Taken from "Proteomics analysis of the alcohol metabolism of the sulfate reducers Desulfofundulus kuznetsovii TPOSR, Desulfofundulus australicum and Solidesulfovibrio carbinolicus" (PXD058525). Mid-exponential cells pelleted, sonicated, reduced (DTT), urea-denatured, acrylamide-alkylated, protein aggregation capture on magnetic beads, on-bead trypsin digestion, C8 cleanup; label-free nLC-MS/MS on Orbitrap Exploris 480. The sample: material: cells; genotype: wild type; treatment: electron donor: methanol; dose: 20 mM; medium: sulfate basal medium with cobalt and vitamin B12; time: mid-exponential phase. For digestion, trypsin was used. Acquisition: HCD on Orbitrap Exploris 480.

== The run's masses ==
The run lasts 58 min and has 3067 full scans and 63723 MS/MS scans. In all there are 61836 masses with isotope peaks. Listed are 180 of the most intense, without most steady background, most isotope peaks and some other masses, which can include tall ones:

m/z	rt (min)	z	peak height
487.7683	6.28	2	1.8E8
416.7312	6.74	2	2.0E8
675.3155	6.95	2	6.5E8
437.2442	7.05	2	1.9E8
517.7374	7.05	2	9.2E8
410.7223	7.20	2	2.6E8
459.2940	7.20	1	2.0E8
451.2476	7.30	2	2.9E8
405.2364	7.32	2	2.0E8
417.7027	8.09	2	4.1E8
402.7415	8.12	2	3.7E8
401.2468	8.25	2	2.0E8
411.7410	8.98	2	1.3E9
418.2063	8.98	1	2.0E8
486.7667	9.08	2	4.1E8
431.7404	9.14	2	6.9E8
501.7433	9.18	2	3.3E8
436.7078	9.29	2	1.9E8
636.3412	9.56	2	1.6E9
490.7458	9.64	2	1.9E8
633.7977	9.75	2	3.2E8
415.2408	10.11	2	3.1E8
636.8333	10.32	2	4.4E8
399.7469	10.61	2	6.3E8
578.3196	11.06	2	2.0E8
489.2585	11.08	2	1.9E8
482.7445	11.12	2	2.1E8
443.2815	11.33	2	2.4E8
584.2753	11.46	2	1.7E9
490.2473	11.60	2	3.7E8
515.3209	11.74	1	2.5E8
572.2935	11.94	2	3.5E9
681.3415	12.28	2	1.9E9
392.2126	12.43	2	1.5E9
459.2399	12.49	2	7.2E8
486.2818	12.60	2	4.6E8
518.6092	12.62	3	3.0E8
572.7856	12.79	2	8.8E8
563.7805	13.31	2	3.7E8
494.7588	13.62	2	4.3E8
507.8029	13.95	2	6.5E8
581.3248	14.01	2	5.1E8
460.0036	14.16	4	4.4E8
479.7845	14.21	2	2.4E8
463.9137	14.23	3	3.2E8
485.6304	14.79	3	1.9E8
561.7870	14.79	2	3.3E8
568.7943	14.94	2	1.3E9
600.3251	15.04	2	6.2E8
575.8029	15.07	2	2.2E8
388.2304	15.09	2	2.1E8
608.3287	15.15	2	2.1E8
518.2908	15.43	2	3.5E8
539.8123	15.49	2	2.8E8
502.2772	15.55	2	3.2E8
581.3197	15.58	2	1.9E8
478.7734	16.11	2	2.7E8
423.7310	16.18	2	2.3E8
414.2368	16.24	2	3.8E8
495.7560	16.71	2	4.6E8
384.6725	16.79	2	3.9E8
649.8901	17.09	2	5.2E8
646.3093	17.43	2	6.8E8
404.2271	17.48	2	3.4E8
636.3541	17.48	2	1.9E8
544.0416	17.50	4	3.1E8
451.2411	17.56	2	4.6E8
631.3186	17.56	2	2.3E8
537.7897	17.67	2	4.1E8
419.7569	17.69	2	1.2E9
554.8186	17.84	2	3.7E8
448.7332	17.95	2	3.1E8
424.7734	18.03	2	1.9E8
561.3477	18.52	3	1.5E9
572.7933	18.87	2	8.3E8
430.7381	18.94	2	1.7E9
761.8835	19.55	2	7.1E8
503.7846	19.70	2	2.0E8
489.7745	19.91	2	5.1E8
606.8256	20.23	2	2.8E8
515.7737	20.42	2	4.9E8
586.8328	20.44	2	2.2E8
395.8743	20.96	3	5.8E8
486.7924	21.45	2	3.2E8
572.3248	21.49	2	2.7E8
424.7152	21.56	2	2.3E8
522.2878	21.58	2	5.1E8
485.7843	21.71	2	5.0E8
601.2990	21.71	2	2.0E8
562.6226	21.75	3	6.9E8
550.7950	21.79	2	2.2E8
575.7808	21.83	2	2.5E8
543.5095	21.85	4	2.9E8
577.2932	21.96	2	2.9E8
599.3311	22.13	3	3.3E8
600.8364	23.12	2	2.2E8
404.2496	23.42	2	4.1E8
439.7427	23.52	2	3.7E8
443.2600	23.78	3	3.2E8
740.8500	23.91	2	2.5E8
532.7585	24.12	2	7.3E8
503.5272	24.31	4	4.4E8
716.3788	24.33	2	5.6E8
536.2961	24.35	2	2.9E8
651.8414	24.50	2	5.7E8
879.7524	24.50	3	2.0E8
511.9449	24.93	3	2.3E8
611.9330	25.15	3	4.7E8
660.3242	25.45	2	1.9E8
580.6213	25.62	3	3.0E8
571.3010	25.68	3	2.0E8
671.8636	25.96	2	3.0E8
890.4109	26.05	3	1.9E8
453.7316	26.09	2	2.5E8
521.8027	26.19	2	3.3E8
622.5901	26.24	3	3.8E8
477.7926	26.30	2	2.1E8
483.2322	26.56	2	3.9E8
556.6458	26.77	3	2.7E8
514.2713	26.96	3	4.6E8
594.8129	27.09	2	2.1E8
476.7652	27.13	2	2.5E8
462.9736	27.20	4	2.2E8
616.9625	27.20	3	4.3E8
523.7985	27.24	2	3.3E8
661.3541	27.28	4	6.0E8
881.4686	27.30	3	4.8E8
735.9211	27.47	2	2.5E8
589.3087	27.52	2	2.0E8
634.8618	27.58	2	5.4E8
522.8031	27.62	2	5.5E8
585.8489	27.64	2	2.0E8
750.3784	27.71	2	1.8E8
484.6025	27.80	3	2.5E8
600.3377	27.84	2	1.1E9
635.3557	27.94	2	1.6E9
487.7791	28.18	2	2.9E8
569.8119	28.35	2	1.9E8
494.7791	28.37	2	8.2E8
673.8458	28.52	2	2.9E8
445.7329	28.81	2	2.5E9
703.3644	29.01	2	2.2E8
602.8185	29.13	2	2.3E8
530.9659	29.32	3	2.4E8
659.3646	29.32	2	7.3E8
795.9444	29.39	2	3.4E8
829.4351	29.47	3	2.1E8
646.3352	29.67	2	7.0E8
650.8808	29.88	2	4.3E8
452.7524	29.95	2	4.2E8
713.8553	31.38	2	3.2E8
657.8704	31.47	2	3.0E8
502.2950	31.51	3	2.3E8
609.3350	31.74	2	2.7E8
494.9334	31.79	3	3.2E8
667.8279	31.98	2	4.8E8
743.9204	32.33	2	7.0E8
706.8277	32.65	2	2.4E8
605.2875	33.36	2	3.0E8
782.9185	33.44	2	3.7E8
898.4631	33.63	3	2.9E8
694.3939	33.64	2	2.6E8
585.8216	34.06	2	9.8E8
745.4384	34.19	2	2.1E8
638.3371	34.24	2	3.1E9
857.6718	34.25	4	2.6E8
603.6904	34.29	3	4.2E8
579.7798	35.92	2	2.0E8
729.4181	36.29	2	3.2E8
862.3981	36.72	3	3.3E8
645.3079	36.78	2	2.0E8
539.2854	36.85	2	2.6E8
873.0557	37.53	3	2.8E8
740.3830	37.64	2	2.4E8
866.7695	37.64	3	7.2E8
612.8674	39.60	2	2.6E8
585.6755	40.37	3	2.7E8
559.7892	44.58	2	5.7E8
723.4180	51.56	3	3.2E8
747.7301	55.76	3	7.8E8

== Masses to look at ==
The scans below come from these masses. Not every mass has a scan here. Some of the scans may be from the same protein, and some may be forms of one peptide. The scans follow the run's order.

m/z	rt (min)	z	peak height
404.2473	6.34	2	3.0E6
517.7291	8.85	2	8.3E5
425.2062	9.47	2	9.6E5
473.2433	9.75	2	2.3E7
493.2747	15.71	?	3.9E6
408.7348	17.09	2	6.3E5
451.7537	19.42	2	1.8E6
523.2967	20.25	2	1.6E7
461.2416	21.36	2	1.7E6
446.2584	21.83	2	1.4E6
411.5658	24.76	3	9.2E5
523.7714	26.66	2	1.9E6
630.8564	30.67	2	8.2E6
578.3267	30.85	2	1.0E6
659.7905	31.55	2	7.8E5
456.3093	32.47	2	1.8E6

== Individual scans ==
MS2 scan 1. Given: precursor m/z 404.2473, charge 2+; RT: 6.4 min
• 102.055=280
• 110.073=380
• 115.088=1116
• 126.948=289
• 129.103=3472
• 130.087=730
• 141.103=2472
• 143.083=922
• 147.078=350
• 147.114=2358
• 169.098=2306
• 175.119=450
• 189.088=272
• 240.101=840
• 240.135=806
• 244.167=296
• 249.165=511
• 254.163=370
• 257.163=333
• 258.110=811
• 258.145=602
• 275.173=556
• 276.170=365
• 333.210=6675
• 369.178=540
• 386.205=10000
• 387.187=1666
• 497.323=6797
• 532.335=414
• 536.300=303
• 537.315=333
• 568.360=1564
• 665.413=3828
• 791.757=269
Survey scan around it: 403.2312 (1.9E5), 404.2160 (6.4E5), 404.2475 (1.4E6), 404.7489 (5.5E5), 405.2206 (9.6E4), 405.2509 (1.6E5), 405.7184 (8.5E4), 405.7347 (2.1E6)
Top candidate: AAPAPRPK - confident
Identified fragments: 147.114: y1, 244.167: y2, 497.323: y4, 249.165: y4(2+), 568.360: y5, 665.413: y6, 333.210: y6(2+), 143.083: b2, 240.135: b3, 129.103: y1-H2O, 130.087: y1-NH3, 276.170: y5-NH3(2+), 115.088: a2, 141.103: int(AP-CO), 169.098: int(AP), 254.163: int(PR)

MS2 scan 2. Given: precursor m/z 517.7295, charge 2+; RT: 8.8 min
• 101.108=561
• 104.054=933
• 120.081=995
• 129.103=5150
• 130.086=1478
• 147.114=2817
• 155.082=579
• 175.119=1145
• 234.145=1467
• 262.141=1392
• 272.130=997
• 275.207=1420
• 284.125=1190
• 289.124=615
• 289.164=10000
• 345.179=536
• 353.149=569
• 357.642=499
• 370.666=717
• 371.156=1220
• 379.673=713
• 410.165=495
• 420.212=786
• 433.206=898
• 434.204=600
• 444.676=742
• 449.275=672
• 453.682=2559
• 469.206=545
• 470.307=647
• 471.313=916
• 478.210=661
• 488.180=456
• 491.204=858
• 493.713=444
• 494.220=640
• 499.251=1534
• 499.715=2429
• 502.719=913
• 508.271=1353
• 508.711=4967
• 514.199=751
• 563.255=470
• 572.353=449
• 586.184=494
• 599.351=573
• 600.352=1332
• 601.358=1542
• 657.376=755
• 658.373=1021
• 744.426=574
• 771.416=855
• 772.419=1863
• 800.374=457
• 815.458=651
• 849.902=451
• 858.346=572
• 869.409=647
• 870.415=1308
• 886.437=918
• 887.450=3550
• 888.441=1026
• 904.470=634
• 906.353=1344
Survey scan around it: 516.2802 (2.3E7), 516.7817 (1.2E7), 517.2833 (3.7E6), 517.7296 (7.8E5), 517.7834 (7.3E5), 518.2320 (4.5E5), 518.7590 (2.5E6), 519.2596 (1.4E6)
Top candidate: no peptide assigned

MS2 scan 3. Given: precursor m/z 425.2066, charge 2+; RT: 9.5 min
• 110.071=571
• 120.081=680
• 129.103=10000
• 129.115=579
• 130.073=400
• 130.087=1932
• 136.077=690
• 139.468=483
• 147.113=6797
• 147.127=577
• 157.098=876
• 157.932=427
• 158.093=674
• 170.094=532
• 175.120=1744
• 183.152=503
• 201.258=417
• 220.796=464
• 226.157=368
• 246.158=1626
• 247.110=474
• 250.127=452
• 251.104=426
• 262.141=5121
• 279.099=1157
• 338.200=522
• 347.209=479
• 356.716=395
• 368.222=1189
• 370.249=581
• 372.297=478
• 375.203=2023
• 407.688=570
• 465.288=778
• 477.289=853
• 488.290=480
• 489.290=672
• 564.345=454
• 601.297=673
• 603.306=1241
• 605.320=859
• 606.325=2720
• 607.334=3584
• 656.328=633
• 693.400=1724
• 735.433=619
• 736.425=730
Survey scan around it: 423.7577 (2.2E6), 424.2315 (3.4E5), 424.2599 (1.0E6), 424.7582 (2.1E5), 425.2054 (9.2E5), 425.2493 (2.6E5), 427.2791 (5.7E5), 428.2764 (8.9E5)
Top candidate: unidentified

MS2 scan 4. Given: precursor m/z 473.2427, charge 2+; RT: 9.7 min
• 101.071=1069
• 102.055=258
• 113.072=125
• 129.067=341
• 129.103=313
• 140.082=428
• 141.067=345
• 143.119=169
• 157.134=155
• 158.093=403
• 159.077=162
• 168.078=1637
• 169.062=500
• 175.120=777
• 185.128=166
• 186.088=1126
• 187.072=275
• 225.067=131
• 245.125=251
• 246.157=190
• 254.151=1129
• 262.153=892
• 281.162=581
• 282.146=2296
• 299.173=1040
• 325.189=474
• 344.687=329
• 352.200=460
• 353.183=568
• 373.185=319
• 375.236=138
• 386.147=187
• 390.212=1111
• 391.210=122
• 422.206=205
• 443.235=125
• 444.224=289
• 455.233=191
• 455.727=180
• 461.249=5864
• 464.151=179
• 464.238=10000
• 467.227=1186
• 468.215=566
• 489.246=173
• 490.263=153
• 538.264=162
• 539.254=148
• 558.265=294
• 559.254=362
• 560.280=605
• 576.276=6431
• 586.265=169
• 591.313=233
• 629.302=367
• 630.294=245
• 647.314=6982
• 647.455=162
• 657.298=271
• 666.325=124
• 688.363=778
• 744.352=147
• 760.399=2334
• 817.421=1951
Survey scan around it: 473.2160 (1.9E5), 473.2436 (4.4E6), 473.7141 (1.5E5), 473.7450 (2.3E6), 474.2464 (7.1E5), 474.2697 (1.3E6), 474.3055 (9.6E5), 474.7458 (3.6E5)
Top candidate: QGLADAQSR - confident
Identified fragments: 175.120: y1, 262.153: y2, 390.212: y3, 461.249: y4, 576.276: y5, 647.314: y6, 760.399: y7, 817.421: y8, 186.088: b2, 299.173: b3, 245.125: y2-NH3, 373.185: y3-NH3, 443.235: y4-H2O, 444.224: y4-NH3, 558.265: y5-H2O, 559.254: y5-NH3, 629.302: y6-H2O, 630.294: y6-NH3, 168.078: b2-H2O, 169.062: b2-NH3, 281.162: b3-H2O, 282.146: b3-NH3, 352.200: b4-H2O, 353.183: b4-NH3, 467.227: b5-H2O, 468.215: b5-NH3, 538.264: b6-H2O, 539.254: b6-NH3, 666.325: b7-H2O, 101.071: a1, 158.093: a2, 464.238: precursor-H2O(2+), 157.134: int(LA-CO), 159.077: int(AD-CO), 185.128: int(LA), 187.072: int(AD)

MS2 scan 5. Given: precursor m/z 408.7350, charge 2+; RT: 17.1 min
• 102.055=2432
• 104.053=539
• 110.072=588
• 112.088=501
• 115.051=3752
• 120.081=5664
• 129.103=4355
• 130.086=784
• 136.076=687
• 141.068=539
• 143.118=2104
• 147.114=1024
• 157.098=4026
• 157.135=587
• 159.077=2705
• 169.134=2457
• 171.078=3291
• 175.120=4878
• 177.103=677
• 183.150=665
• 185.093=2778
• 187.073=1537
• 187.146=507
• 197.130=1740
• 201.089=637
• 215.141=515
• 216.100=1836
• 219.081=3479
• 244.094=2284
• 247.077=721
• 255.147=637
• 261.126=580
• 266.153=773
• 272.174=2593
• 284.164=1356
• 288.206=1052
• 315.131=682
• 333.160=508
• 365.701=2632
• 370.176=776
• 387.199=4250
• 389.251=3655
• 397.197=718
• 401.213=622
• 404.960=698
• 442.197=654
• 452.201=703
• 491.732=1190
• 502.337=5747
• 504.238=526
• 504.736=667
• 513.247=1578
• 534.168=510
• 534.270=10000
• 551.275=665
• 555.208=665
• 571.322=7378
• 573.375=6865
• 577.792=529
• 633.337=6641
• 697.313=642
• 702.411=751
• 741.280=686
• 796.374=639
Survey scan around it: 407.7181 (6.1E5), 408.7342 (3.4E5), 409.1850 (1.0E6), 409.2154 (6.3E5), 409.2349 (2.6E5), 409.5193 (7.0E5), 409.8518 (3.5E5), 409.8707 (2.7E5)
Top candidate: GGEALTLR - confident
Identified fragments: 175.120: y1, 288.206: y2, 389.251: y3, 502.337: y4, 573.375: y5, 702.411: y6, 115.051: b2, 244.094: b3, 315.131: b4, 216.100: a3, 102.055: E immonium, 112.088: R-NH3 immonium

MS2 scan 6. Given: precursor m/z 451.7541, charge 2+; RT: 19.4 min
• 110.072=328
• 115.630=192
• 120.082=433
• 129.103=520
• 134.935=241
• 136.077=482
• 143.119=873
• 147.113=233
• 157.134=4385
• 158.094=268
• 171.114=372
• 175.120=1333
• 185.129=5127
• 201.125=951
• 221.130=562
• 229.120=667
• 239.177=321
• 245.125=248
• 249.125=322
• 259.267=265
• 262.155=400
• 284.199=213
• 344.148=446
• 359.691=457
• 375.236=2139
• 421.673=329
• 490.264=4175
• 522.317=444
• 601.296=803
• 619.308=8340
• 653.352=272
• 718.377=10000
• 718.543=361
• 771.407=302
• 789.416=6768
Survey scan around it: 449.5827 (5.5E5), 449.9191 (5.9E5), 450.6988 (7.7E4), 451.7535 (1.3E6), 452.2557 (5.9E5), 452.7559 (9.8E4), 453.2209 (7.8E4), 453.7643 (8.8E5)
Top candidate: LAVEDISR - confident
Identified fragments: 175.120: y1, 262.155: y2, 375.236: y3, 490.264: y4, 619.308: y5, 718.377: y6, 359.691: y6(2+), 789.416: y7, 185.129: b2, 284.199: b3, 158.094: y1-NH3, 245.125: y2-NH3, 601.296: y5-H2O, 771.407: y7-H2O, 157.134: a2, 143.119: int(AV-CO), 171.114: int(AV), 201.125: int(IS), 229.120: int(VE), 344.148: int(VED)

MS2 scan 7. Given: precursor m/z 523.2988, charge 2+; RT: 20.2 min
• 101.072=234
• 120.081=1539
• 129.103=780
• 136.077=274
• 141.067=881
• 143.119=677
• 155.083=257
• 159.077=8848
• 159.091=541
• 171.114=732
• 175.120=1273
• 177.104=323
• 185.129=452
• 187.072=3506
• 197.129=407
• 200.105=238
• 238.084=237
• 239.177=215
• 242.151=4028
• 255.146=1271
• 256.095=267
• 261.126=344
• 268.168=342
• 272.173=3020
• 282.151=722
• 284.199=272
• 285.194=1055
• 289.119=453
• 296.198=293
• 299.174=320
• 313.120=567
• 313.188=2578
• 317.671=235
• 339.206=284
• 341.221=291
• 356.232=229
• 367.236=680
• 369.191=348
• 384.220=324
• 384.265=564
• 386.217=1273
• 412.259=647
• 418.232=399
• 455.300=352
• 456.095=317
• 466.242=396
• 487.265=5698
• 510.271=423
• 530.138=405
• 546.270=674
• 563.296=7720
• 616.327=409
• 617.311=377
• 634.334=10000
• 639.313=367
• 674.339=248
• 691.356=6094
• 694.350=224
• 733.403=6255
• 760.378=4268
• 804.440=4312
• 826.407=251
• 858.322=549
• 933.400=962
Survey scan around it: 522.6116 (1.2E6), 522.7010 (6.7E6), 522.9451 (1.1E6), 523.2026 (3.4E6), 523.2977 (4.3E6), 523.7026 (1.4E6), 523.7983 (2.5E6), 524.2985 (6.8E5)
Top candidate: AGLAVAPGYAR - confident
Identified fragments: 175.120: y1, 466.242: y4, 563.296: y5, 282.151: y5(2+), 634.334: y6, 317.671: y6(2+), 733.403: y7, 804.440: y8, 242.151: b3, 313.188: b4, 412.259: b5, 546.270: y5-NH3, 617.311: y6-NH3, 101.072: a2, 285.194: a4, 384.265: a5, 143.119: int(GL-CO), 155.083: int(PG), 171.114: int(GL), 185.129: int(LA), 268.168: int(VAP), 284.199: int(LAV), 339.206: int(AVAP), 341.221: int(GLAV), 136.077: Y immonium

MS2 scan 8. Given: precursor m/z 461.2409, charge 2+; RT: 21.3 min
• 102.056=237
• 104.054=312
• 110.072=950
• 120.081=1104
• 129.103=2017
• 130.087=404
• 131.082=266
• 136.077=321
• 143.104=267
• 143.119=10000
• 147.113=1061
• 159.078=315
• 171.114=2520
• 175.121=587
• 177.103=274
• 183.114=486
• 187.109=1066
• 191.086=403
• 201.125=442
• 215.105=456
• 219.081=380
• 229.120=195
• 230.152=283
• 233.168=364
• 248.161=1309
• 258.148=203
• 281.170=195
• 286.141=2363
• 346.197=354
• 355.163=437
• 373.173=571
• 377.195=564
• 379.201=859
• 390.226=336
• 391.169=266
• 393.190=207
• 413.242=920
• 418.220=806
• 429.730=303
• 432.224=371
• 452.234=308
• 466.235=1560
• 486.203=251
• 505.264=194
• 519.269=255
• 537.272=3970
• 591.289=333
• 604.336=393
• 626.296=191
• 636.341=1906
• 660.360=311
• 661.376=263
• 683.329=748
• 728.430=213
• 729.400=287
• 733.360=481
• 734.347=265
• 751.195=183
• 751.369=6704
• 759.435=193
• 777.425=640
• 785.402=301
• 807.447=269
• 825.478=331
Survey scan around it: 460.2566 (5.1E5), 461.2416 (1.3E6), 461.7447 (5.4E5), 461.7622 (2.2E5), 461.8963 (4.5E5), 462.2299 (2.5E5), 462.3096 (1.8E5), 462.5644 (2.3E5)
Top candidate: GLDVASMTK - confident
Identified fragments: 147.113: y1, 248.161: y2, 379.201: y3, 466.235: y4, 537.272: y5, 636.341: y6, 751.369: y7, 171.114: b2, 286.141: b3, 129.103: y1-H2O, 130.087: y1-NH3, 230.152: y2-H2O, 733.360: y7-H2O, 734.347: y7-NH3, 143.119: a2, 258.148: a3, 452.234: precursor-H2O(2+), 131.082: int(AS-CO), 159.078: int(AS), 187.109: int(DV-CO), 191.086: int(SM-CO), 201.125: int(LD-CO), 215.105: int(DV), 219.081: int(SM), 229.120: int(LD), 373.173: int(DVAS), 391.169: int(ASMT), 104.054: M immonium

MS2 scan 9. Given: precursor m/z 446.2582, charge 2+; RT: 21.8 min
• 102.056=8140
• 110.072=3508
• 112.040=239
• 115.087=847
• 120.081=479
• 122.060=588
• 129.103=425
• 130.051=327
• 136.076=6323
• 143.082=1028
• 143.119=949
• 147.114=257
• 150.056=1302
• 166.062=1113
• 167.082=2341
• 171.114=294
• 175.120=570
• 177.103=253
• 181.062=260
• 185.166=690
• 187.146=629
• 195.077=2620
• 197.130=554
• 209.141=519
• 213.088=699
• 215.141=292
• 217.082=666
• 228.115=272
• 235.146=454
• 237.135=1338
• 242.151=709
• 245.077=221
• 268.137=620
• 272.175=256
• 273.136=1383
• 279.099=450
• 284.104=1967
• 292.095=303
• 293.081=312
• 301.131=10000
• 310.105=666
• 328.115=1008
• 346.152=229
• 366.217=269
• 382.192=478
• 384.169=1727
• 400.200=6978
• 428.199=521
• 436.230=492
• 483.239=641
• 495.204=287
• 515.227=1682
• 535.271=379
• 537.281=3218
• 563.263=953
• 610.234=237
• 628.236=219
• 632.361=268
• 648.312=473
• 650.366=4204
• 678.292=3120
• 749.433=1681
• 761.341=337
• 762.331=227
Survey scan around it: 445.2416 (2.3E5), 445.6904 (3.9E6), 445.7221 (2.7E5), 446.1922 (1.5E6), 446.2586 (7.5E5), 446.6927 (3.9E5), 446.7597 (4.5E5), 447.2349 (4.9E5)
Top candidate: AAVLTNFR - confident
Identified fragments: 175.120: y1, 436.230: y3, 537.281: y4, 650.366: y5, 749.433: y6, 143.082: b2, 242.151: b3, 632.361: y5-H2O, 366.217: y6-H2O(2+), 115.087: a2, 120.081: F immonium

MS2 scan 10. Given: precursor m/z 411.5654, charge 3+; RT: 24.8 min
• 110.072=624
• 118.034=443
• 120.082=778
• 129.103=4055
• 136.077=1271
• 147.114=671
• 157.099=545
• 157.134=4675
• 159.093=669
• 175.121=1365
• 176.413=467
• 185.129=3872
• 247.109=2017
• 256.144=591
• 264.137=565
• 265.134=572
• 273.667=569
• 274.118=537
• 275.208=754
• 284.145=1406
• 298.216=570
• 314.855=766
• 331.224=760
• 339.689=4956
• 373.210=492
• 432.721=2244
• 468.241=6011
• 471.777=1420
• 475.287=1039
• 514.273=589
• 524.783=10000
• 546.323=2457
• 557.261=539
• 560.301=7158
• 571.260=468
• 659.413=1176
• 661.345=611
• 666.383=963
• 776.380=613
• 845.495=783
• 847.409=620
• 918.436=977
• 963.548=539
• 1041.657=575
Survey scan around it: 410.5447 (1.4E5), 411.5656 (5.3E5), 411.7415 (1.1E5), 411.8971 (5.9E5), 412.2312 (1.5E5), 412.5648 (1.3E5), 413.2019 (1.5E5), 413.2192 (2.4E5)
Top candidate: LALAADFAERR - confident
Identified fragments: 175.121: y1, 331.224: y2, 339.689: y5(2+), 432.721: y7(2+), 468.241: y8(2+), 524.783: y9(2+), 560.301: y10(2+), 185.129: b2, 298.216: b3, 514.273: y4-NH3, 661.345: y5-NH3, 776.380: y6-NH3, 847.409: y7-NH3, 157.134: a2, 120.082: F immonium
Probable second peptide in the scan: QYPWLAAEKK, charge 3, m/z 411.89; its peaks: 147.114: y1, 275.208: y2, 475.287: y4, 546.323: y5, 659.413: y6, 845.495: y7

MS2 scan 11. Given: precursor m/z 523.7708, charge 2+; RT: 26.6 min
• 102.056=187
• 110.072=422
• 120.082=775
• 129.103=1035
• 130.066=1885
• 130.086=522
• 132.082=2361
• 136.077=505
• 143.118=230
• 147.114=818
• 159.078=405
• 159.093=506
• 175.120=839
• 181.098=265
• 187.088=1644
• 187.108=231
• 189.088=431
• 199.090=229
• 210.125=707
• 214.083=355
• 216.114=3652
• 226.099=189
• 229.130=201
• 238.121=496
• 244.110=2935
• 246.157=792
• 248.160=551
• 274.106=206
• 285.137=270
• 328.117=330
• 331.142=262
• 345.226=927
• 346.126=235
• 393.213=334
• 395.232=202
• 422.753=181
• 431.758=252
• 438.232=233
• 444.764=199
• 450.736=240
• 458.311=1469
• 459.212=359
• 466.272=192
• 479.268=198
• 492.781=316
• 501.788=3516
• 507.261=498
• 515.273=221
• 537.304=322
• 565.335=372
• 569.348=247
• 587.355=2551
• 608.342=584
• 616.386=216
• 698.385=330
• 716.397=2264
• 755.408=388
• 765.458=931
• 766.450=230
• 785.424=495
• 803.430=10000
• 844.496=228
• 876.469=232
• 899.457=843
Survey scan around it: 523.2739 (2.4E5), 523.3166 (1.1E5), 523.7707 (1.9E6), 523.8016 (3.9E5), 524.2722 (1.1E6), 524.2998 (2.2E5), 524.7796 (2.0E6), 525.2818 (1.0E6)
Top candidate: GWSEELVAR - confident
Identified fragments: 175.120: y1, 246.157: y2, 345.226: y3, 458.311: y4, 587.355: y5, 716.397: y6, 803.430: y7, 244.110: b2, 331.142: b3, 229.130: y2-NH3, 569.348: y5-H2O, 698.385: y6-H2O, 785.424: y7-H2O, 393.213: y7-H2O(2+), 226.099: b2-H2O, 216.114: a2, 328.117: int(SEE-H2O), 346.126: int(SEE), 459.212: int(SEEL), 102.056: E immonium, 159.093: W immonium

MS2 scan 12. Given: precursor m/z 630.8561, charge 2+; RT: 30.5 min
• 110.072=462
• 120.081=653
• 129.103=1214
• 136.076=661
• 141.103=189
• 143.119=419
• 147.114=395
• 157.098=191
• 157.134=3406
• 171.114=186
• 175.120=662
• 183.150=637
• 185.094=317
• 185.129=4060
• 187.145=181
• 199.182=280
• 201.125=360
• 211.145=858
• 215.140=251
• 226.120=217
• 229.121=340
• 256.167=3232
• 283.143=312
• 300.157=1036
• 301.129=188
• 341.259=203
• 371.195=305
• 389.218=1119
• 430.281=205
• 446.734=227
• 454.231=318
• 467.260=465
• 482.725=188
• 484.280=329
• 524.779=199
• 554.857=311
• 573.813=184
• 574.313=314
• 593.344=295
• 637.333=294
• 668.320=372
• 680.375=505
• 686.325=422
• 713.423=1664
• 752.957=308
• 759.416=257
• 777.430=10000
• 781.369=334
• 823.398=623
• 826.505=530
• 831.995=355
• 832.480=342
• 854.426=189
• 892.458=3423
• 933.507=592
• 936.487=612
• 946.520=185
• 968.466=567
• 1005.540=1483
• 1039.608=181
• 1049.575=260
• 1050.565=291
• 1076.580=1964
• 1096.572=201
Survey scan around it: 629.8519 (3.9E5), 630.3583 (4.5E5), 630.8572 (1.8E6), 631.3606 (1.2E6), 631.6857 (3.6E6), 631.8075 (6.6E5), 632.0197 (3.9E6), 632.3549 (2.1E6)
Top candidate: ALALDPSYALAR - confident
Identified fragments: 175.120: y1, 430.281: y4, 593.344: y5, 680.375: y6, 777.430: y7, 389.218: y7(2+), 892.458: y8, 446.734: y8(2+), 1005.540: y9, 1076.580: y10, 185.129: b2, 256.167: b3, 484.280: b5, 759.416: y7-H2O, 157.134: a2, 157.098: int(PS-CO), 185.094: int(PS), 201.125: int(LD-CO), 229.121: int(LD), 300.157: int(ALD), 136.076: Y immonium
Probable second peptide in the scan: YHNLGTPANVLPLNELK, charge 3, m/z 631.69; its peaks: 147.114: y1, 301.129: b2, 686.325: b6, 713.423: y6, 826.505: y7, 854.426: b8, 968.466: b9

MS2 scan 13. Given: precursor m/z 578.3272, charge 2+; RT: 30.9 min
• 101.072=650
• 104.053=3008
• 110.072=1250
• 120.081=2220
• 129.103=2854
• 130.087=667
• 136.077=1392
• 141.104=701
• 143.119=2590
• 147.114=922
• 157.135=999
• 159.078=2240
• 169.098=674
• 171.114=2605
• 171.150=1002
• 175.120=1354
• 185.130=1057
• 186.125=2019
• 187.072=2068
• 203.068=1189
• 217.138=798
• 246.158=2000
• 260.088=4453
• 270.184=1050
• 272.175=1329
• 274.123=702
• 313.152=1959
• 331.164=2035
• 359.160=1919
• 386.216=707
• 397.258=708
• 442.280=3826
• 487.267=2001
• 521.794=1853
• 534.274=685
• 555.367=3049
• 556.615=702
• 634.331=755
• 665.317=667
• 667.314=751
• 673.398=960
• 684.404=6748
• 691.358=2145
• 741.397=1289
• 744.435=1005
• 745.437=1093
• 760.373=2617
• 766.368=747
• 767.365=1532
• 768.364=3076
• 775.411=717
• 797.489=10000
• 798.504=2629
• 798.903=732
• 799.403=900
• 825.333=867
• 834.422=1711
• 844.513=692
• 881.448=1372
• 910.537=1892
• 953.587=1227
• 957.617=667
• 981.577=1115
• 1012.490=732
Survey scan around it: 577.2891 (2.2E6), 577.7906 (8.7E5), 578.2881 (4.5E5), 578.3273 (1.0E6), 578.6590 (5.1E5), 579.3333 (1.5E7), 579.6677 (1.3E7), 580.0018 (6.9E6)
Top candidate: SDGVIELPIGR - confident
Identified fragments: 175.120: y1, 442.280: y4, 555.367: y5, 684.404: y6, 797.489: y7, 953.587: y9, 203.068: b2, 260.088: b3, 359.160: b4, 331.164: a4, 270.184: int(GVI)
Probable second peptide in the scan: AAMLTMVEMR, charge 2, m/z 576.79; its peaks: 274.123: b3, 534.274: y4, 665.317: y5, 766.368: y6

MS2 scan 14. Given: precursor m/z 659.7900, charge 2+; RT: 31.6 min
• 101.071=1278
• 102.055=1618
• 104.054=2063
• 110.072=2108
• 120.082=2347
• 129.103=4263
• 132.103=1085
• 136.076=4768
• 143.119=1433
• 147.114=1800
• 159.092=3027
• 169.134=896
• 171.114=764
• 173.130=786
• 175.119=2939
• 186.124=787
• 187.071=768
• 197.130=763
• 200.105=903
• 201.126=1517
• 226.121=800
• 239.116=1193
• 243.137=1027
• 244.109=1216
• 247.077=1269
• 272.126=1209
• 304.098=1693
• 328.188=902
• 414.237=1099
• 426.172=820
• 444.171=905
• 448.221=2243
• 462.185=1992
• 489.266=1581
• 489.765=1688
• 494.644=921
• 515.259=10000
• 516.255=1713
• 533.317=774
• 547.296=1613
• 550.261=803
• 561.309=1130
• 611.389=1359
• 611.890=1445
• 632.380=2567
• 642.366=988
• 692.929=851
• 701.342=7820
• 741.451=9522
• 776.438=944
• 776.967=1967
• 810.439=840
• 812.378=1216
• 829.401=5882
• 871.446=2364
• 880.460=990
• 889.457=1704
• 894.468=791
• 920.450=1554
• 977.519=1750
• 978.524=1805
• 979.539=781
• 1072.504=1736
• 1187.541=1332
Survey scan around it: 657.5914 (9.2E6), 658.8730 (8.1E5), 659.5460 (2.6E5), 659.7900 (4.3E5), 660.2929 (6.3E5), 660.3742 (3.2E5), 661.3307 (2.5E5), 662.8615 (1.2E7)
Top candidate: MDGWQWPQDR - confident
Identified fragments: 175.119: y1, 515.259: y4, 701.342: y5, 829.401: y6, 1072.504: y8, 1187.541: y9, 247.077: b2, 304.098: b3, 812.378: y6-NH3, 101.071: Q immonium, 104.054: M immonium, 159.092: W immonium

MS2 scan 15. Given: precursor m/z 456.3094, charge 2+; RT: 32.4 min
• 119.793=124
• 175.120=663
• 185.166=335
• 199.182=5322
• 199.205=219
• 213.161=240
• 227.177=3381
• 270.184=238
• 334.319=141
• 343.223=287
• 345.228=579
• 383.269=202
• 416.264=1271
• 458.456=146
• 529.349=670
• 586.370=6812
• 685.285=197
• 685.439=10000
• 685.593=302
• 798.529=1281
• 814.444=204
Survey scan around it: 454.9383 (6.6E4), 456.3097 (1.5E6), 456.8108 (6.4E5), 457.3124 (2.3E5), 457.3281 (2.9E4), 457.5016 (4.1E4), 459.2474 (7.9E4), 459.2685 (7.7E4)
Top candidate: LLVGLAGLR - confident
Identified fragments: 175.120: y1, 345.228: y3, 416.264: y4, 529.349: y5, 586.370: y6, 685.439: y7, 343.223: y7(2+), 798.529: y8, 227.177: b2, 383.269: b4, 199.182: a2, 185.166: int(LV-CO), 213.161: int(LV), 270.184: int(LVG)

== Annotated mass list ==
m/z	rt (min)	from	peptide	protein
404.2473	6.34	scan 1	AAPAPRPK	Tetratricopeptide repeat protein (A0A4P6HGI8)
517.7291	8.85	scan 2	unlabelled	-
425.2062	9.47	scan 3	unlabelled	-
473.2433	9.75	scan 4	QGLADAQSR	Tetratricopeptide repeat protein (A0A4P6HGI8)
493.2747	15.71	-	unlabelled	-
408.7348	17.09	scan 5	GGEALTLR	coaE
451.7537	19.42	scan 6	LAVEDISR	coaE
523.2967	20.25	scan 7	AGLAVAPGYAR	Tetratricopeptide repeat protein (A0A4P6HGI8)
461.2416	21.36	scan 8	GLDVASMTK	rplJ
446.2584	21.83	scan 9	AAVLTNFR	rplJ
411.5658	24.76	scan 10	LALAADFAERR	coaE
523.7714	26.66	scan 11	GWSEELVAR	coaE
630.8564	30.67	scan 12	ALALDPSYALAR	Tetratricopeptide repeat protein (A0A4P6HGI8)
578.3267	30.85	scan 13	SDGVIELPIGR	coaE
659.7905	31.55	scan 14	MDGWQWPQDR	coaE
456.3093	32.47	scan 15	LLVGLAGLR	coaE

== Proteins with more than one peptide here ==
- Scans 1, 4, 7 and 12: 4 peptides of Tetratricopeptide repeat protein (C3Y92_02585, A0A4P6HGI8, Solidesulfovibrio carbinolicus). These scans cover residues 95-105, 164-184 and 189-196 of its 213 residues.
- Scans 5, 6, 10, 11, 13, 14 and 15: 7 peptides of Dephospho-CoA kinase (coaE, A0A4P6HKU9, Solidesulfovibrio carbinolicus). These scans cover residues 33-40, 68-75, 164-174, 190-200, 473-491 and 516-524 of its 551 residues.
- Scans 8 and 9: 2 peptides of Large ribosomal subunit protein uL10 (rplJ, A0A1M6LZF4, Desulfofundulus thermosubterraneus). These scans cover residues 23-39 of its 177 residues.